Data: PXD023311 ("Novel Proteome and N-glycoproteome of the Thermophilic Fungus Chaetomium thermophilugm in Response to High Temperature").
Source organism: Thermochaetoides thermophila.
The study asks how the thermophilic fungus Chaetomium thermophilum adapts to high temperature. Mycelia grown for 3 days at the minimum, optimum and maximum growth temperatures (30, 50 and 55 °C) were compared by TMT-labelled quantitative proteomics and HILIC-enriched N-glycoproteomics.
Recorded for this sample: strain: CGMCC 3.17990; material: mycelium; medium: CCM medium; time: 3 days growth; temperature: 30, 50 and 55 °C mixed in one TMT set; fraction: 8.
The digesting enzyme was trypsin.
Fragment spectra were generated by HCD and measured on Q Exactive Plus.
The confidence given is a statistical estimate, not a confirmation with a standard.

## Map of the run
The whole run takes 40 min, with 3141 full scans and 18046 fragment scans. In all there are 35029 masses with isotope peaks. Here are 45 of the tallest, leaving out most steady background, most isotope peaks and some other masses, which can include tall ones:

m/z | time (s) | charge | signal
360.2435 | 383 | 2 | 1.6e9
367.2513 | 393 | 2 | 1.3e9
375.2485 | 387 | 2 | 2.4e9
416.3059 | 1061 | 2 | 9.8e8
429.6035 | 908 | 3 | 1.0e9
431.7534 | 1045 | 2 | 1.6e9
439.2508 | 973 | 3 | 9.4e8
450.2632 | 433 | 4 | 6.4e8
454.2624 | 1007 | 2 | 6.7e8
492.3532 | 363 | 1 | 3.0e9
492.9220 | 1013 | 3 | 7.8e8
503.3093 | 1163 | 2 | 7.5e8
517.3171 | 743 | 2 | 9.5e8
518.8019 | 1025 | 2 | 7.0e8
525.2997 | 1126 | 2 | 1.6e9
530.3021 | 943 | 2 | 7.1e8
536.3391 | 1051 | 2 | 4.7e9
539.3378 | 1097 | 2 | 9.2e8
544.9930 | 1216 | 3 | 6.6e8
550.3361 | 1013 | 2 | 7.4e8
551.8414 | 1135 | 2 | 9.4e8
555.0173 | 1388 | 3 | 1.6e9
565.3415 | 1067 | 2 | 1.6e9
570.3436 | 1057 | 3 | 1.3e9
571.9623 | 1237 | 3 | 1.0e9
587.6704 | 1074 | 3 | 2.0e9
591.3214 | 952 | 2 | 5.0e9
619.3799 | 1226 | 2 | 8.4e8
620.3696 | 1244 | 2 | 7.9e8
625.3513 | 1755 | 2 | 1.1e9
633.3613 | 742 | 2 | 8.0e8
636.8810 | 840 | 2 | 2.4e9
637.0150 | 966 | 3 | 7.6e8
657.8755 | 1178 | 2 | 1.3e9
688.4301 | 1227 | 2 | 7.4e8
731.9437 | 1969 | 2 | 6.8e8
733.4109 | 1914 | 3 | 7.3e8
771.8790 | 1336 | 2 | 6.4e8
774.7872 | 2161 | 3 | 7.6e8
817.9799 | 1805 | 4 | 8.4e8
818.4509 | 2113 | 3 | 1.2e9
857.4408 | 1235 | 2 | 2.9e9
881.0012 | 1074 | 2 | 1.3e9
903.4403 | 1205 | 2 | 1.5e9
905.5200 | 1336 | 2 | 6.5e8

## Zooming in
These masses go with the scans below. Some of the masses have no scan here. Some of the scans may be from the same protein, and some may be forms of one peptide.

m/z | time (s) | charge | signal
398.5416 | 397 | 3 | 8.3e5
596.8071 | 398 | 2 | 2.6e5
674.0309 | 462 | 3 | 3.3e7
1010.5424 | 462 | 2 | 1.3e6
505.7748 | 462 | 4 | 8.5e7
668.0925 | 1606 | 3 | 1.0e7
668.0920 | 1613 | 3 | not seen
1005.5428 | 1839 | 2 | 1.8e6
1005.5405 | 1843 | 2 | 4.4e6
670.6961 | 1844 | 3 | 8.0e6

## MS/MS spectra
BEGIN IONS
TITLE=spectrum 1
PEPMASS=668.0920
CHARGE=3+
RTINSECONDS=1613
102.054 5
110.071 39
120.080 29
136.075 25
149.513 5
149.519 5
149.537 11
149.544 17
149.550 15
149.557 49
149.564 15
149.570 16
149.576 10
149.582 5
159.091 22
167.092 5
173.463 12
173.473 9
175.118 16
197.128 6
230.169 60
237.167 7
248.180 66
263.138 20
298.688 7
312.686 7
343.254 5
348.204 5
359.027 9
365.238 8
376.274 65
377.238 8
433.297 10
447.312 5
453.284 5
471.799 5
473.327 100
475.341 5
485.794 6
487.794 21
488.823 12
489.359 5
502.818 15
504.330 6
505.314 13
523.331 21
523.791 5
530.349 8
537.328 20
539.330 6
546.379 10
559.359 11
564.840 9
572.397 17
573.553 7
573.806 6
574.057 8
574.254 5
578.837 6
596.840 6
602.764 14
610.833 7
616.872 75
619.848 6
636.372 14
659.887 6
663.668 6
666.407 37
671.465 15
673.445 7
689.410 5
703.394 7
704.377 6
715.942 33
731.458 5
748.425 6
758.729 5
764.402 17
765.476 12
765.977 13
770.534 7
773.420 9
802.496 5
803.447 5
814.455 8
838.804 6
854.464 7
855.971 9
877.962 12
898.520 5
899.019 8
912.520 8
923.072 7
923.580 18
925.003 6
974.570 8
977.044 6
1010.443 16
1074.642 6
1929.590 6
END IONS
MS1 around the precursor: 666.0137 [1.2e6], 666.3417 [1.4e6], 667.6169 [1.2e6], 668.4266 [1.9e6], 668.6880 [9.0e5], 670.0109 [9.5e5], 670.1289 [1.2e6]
What it could be:
  (tmt)-FK(tmt)NGVLDVVVPK(tmt) (99%)
Peak labels:
120.08,F immonium
230.17,whole tag
237.17,y2++
376.27,y1
377.24,b1
453.28,b4++
473.33,y2
502.82,b5++
559.36,b6++
572.40,y3
616.87,b7++
666.41,b8++
671.47,y4
715.94,b9++
765.48,b10++
765.98,b10++ isotope
770.53,y5

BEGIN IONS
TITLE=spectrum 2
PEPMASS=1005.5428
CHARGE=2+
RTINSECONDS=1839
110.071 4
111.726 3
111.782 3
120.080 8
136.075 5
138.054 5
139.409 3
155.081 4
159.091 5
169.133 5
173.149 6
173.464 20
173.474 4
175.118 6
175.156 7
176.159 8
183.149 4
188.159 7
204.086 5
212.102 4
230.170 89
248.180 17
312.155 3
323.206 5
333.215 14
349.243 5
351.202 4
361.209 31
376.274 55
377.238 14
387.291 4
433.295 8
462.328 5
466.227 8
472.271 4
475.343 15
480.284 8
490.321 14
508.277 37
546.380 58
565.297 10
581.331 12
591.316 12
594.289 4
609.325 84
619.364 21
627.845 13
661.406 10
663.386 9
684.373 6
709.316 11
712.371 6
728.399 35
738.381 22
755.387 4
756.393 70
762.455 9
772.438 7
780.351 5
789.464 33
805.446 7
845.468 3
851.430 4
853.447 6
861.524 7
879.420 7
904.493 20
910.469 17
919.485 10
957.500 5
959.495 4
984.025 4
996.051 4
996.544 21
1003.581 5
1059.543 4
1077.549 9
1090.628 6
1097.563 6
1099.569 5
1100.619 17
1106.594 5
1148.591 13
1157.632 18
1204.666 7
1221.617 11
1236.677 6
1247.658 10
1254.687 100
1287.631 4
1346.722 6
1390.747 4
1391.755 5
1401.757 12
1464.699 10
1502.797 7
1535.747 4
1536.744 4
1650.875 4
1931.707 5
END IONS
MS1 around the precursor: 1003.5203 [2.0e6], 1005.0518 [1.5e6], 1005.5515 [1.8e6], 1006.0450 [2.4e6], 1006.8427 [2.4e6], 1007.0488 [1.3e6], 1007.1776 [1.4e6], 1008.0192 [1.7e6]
What it could be:
  (tmt)-MFTFPGPVDQDAVK(tmt) (99%)
Peak labels:
120.08,F immonium
155.08,internal PG
230.17,whole tag
312.16,internal PVD
333.22,a1
351.20,internal PGPV
361.21,b1
376.27,y1
466.23,internal PGPVD
475.34,y2
480.28,a2
508.28,b2
546.38,y3
581.33,a3
591.32,b3-H2O
594.29,internal PGPVDQ
609.33,b3
627.85,y10++
661.41,y4
728.40,a4
738.38,b4-H2O
756.39,b4
772.44,y5-NH3
789.46,y5
853.45,b5
904.49,y6
910.47,b6
996.54,precursor-H2O++
1100.62,y8
1106.59,b8
1157.63,y9
1221.62,b9
1236.68,y10-H2O
1254.69,y10
1401.76,y11
1464.70,b11
1502.80,y12
1535.75,b12
1536.74,b12 isotope

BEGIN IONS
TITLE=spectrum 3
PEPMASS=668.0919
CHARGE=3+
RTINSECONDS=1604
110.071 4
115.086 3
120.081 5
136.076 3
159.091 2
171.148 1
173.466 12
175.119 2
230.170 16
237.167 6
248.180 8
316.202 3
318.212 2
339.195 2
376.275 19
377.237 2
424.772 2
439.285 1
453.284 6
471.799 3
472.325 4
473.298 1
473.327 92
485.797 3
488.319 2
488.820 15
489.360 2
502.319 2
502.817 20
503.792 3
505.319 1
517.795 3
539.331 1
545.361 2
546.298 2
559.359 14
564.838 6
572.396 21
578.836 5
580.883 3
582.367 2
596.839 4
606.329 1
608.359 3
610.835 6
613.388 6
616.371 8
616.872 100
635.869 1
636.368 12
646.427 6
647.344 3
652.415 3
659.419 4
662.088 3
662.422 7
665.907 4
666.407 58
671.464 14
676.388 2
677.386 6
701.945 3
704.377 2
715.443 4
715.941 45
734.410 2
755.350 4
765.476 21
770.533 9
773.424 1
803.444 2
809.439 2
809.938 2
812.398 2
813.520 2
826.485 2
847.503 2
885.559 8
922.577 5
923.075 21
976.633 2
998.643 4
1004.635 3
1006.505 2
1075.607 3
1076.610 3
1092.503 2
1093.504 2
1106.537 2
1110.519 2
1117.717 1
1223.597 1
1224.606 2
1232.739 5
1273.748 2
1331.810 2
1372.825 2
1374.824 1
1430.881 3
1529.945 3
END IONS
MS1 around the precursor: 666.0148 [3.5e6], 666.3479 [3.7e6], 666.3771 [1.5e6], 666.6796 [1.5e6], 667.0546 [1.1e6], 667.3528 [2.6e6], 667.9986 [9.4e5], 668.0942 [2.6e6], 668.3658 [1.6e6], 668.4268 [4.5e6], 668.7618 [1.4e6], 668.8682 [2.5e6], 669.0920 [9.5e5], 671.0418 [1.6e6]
Same precursor as scan 1 and at about the same time. Shared peaks include scan 1's b9++, b10++, y1, y2, y2++, y3, y4 and y5.
What it could be:
  (tmt)-FK(tmt)NGVLDVVVPK(tmt) (99%)
Peak labels:
120.08,F immonium
230.17,whole tag
237.17,y2++
376.28,y1
377.24,b1
424.77,b3++
453.28,b4++
473.33,y2
502.82,b5++
559.36,b6++
572.40,y3
608.36,b7-NH3++
616.87,b7++
662.09,precursor-H2O+++
662.42,precursor-NH3+++
666.41,b8++
671.46,y4
715.94,b9++
765.48,b10++
770.53,y5
813.52,y11++
885.56,y6
976.63,a5
998.64,y7
1004.64,b5
1117.72,b6
1232.74,b7
1331.81,b8
1430.88,b9
1529.95,b10

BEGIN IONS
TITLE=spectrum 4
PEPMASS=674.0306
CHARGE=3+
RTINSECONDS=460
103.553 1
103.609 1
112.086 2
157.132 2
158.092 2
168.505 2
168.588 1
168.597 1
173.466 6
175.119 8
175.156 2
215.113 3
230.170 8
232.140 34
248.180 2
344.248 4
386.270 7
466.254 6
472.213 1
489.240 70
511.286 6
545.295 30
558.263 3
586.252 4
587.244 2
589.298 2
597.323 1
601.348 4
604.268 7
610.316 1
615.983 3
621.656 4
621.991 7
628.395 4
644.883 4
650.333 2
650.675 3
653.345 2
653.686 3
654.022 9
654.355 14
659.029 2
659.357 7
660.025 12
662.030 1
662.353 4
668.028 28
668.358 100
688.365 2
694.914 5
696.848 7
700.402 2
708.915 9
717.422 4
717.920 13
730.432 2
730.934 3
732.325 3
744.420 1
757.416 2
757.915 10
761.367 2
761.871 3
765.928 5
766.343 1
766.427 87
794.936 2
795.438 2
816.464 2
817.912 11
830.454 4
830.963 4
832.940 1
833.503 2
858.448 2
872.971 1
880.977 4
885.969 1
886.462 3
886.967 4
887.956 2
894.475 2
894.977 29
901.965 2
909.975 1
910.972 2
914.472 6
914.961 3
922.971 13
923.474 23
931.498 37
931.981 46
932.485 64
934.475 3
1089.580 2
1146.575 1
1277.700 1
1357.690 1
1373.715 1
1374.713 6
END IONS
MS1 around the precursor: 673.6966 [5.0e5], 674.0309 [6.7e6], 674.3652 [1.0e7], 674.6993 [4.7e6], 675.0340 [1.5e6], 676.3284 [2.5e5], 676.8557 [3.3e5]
What it could be:
  (tmt)-RIESTDK(tmt)GAN(deam)GAEGR (99%)
Peak labels:
112.09,R-NH3 immonium
158.09,y1-NH3
175.12,y1
215.11,y2-NH3
230.17,whole tag
232.14,y2
386.27,b1
466.25,b6++
472.21,y5-NH3
489.24,y5
545.30,y9++
586.25,y6-H2O
587.24,y6-NH3
601.35,internal DK(tmt)GA
604.27,y6
628.40,b3
644.88,b7++
668.03,precursor-H2O+++
668.36,precursor-NH3+++
696.85,y12++
700.40,b9-NH3++
708.92,b9++
732.33,y8
757.42,b10-H2O++
757.92,b10-NH3++
761.37,y13++
761.87,y13++ isotope
766.43,b10++
794.94,b11++
795.44,b11++ isotope
817.91,y14++
830.45,b12++
830.96,b12++ isotope
885.97,b13-H2O++
886.46,b13-NH3++
886.97,b13-NH3++ isotope
894.98,b13++
914.47,b6-NH3
931.50,b6
1089.58,y9

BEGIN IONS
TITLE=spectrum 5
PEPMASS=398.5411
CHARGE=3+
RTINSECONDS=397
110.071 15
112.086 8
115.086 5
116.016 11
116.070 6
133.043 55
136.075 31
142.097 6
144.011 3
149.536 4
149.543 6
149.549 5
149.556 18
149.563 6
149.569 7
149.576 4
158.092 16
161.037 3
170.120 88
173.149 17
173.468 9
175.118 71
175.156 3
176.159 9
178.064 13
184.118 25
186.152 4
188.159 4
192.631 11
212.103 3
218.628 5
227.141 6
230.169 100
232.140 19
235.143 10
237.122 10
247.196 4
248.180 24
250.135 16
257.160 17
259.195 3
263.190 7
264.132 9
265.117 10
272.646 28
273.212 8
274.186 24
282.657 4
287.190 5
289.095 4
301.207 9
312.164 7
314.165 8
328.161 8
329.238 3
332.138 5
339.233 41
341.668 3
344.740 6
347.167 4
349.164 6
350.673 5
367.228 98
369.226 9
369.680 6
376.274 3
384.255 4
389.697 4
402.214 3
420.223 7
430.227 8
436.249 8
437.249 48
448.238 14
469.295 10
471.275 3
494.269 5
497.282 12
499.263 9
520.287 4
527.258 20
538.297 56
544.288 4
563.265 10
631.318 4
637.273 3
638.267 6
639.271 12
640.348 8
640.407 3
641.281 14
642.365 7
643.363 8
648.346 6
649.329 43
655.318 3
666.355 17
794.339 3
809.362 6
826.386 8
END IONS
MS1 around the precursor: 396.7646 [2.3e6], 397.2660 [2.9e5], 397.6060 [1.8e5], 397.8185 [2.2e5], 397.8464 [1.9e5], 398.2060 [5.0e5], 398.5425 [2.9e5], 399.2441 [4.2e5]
What it could be:
  (tmt)-HC(cam)QTYVR as its M+1 isotope (99%)
Peak labels:
110.07,H immonium
112.09,R-NH3 immonium
133.04,C(cam) immonium
136.08,Y immonium
158.09,y1-NH3
175.12,y1
184.12,b1++
230.17,whole tag
237.12,internal TY-CO
257.16,y2-NH3
264.13,b2++
265.12,internal TY
274.19,y2
289.10,internal C(cam)Q
328.16,b3++
339.23,a1
367.23,b1
369.68,b4-H2O++
420.22,y3-NH3
437.25,y3
499.26,a2
520.29,y4-H2O
527.26,b2
538.30,y4
648.35,y5-H2O
649.33,y5-NH3
655.32,b3
666.36,y5
809.36,y6-NH3
826.39,y6

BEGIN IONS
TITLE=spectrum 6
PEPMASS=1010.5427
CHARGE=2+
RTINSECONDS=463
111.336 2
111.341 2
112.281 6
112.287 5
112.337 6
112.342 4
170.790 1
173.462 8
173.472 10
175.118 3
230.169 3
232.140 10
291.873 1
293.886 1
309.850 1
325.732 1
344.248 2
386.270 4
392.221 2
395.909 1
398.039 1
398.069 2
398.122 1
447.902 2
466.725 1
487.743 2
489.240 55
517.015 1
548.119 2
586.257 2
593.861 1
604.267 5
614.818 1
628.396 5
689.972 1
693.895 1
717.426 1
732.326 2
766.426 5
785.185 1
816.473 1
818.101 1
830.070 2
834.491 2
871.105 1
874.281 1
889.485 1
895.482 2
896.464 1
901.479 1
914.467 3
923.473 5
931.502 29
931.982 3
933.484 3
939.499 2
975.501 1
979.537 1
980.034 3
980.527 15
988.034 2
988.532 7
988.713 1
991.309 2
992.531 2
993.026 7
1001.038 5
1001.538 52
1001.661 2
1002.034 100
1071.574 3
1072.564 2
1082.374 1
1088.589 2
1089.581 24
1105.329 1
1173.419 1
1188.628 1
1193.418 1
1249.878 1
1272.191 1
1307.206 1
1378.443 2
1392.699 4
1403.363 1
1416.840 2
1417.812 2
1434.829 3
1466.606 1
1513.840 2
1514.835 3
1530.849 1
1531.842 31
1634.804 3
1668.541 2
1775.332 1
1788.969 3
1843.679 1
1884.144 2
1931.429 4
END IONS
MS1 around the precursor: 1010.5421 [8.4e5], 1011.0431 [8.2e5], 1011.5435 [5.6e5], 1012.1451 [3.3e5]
The same neutral mass as scan 4, in a different charge state and at about the same time. Shared peaks include that scan's b6, b10++, y1, y2, y5, y6, y8 and y9.
What it could be:
  (tmt)-RIESTDK(tmt)GAN(deam)GAEGR (99%)
Peak labels:
175.12,y1
230.17,whole tag
232.14,y2
386.27,b1
489.24,y5
586.26,y6-H2O
604.27,y6
628.40,b3
732.33,y8
766.43,b10++
816.47,b5
914.47,b6-NH3
931.50,b6
1001.54,precursor-H2O++
1002.03,precursor-NH3++
1071.57,y9-H2O
1072.56,y9-NH3
1089.58,y9
1392.70,y12
1513.84,b10-H2O
1514.84,b10-H2O isotope
1531.84,b10
1634.80,y14

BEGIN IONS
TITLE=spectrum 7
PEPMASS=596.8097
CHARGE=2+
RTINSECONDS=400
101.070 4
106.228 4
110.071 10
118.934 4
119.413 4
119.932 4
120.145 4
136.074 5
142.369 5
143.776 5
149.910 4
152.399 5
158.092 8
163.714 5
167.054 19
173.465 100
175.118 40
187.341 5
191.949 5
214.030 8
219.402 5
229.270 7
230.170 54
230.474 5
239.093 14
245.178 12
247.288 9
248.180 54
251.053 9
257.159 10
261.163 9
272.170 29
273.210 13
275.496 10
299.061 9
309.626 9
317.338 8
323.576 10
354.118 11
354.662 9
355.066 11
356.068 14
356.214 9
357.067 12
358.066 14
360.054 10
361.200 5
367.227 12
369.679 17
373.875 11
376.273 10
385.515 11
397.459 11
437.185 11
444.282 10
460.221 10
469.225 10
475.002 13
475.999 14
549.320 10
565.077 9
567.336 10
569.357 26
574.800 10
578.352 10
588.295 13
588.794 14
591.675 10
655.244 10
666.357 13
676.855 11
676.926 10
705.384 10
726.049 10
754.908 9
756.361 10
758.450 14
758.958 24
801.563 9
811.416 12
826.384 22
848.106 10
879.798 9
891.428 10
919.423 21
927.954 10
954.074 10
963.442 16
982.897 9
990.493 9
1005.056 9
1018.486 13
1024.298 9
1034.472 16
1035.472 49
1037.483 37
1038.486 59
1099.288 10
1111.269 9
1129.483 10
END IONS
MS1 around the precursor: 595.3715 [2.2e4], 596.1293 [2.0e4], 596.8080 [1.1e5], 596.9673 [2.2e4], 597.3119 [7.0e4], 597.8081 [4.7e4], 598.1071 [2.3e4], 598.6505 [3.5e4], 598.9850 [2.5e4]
What it could be:
  (tmt)-HC(cam)QTYVR (65%)
Peak labels:
101.07,Q immonium
110.07,H immonium
136.07,Y immonium
158.09,y1-NH3
175.12,y1
230.17,whole tag
257.16,y2-NH3
367.23,b1
369.68,b4-H2O++
460.22,b5++
588.30,precursor-NH3++
588.79,precursor-NH3++ isotope
666.36,y5
756.36,b4
826.38,y6
891.43,a5
919.42,b5
990.49,a6
1018.49,b6

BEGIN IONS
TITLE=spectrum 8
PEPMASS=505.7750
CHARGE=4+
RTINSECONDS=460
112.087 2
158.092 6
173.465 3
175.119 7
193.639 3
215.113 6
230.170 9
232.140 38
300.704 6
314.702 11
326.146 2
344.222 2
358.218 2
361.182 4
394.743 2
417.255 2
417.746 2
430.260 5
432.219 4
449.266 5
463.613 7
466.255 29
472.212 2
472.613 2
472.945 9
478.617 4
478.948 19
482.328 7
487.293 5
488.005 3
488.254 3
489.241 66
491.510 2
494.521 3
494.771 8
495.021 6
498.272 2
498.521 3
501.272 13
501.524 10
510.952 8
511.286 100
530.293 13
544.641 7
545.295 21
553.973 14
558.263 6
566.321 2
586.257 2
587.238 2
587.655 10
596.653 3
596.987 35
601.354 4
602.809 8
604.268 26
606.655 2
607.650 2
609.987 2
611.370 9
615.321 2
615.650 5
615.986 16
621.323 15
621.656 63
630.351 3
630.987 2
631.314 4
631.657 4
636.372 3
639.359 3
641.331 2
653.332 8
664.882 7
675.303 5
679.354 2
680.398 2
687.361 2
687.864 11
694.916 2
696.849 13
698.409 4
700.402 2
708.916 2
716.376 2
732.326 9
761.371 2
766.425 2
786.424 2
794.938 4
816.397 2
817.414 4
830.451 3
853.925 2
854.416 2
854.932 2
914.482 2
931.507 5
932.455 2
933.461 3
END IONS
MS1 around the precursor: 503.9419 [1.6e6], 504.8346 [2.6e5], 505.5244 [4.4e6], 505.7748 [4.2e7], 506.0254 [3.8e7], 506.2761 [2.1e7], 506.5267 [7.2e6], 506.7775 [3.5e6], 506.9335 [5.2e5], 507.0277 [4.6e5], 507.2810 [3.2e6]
Same neutral mass as scan 6, at another charge and at about the same time. Shared peaks include that scan's b6, b10++, y1, y2, y5, y6 and y8.
What it could be:
  (tmt)-RIESTDK(tmt)GAN(deam)GAEGR (99%)
Peak labels:
112.09,R-NH3 immonium
158.09,y1-NH3
175.12,y1
193.64,b1++
215.11,y2-NH3
230.17,whole tag
232.14,y2
314.70,b3++
358.22,b4++
361.18,y3
430.26,b7+++
432.22,y4
449.27,b8+++
466.26,b6++
472.21,y5-NH3
472.95,b9+++
482.33,b2-NH3
489.24,y5
501.27,precursor-H2O++++
501.52,precursor-NH3++++
511.29,b10+++
530.29,b11+++
545.30,y9++
553.97,b12+++
586.26,y6-H2O
587.24,y6-NH3
596.99,b13+++
601.35,internal DK(tmt)GA
602.81,y10++
604.27,y6
611.37,b3-NH3
636.37,b7-NH3++
653.33,y11++
664.88,b8-NH3++
675.30,y7
696.85,y12++
698.41,b4-NH3
700.40,b9-NH3++
708.92,b9++
732.33,y8
761.37,y13++
766.43,b10++
786.42,b11-NH3++
794.94,b11++
830.45,b12++
914.48,b6-NH3
931.51,b6

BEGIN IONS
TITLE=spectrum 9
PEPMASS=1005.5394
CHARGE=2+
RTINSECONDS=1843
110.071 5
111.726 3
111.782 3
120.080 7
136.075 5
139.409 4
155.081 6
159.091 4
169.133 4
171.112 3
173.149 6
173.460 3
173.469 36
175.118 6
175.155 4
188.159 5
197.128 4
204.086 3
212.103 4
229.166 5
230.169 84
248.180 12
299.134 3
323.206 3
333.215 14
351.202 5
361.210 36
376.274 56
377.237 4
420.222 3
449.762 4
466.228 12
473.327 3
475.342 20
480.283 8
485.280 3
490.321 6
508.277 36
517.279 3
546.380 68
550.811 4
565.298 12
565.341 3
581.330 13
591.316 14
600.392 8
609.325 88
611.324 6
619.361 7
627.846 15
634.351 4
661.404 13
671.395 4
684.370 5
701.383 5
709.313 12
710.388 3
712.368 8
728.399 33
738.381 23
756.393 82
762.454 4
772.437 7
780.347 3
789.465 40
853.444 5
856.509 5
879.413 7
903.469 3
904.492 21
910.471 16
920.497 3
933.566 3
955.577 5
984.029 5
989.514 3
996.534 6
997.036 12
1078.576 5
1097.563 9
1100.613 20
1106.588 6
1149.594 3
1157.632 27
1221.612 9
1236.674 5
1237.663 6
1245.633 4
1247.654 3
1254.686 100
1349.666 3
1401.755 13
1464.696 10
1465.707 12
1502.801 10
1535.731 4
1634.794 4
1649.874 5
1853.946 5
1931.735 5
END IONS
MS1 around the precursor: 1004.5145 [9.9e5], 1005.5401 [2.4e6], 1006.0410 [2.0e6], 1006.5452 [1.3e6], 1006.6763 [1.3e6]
The same precursor as scan 2 and at about the same time. Shared peaks include that scan's y5, y6, y8, y9, y10, y10++, y11 and y12.
What it could be:
  (tmt)-MFTFPGPVDQDAVK(tmt) (99%)
Peak labels:
120.08,F immonium
155.08,internal PG
169.13,internal PV-CO
171.11,internal AV
197.13,internal PV
230.17,whole tag
333.22,a1
351.20,internal PGPV
361.21,b1
376.27,y1
466.23,internal PGPVD
475.34,y2
480.28,a2
508.28,b2
546.38,y3
550.81,y8++
581.33,a3
591.32,b3-H2O
609.33,b3
627.85,y10++
661.40,y4
701.38,y11++
728.40,a4
738.38,b4-H2O
756.39,b4
772.44,y5-NH3
789.47,y5
853.44,b5
904.49,y6
910.47,b6
989.51,b7-H2O
996.53,precursor-H2O++
997.04,precursor-H2O++ isotope
1100.61,y8
1106.59,b8
1157.63,y9
1221.61,b9
1236.67,y10-H2O
1237.66,y10-NH3
1254.69,y10
1349.67,b10
1401.76,y11
1464.70,b11
1465.71,b11 isotope
1502.80,y12
1535.73,b12
1634.79,b13
1649.87,y13

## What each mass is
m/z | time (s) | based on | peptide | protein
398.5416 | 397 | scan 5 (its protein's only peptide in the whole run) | (tmt)-HC(cam)QTYVR as its M+1 isotope | U1-type domain-containing protein (G0SEJ7) (rests on one peptide)
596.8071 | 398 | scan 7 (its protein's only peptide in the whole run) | (tmt)-HC(cam)QTYVR (uncertain) | U1-type domain-containing protein (G0SEJ7), if the peptide is right (rests on one peptide)
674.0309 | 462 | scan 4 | (tmt)-RIESTDK(tmt)GAN(deam)GAEGR | Putative heat shock protein (G0SAF6)
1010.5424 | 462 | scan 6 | (tmt)-RIESTDK(tmt)GAN(deam)GAEGR | Putative heat shock protein (G0SAF6)
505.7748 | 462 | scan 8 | (tmt)-RIESTDK(tmt)GAN(deam)GAEGR | Putative heat shock protein (G0SAF6)
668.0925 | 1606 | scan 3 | (tmt)-FK(tmt)NGVLDVVVPK(tmt) | Putative heat shock protein (G0SAF6)
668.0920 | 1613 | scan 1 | (tmt)-FK(tmt)NGVLDVVVPK(tmt) | Putative heat shock protein (G0SAF6)
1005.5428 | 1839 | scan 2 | (tmt)-MFTFPGPVDQDAVK(tmt) | Putative heat shock protein (G0SAF6)
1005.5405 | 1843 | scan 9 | (tmt)-MFTFPGPVDQDAVK(tmt) | Putative heat shock protein (G0SAF6)
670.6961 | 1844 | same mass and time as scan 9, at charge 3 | (tmt)-MFTFPGPVDQDAVK(tmt) | Putative heat shock protein (G0SAF6)

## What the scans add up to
- Scans 1, 2, 3, 4, 6, 8 and 9: 3 peptides of Putative heat shock protein (CTHT_0042100, G0SAF6, Chaetomium thermophilum). These scans cover residues 119-133, 155-168 and 171-182 of its 196 residues.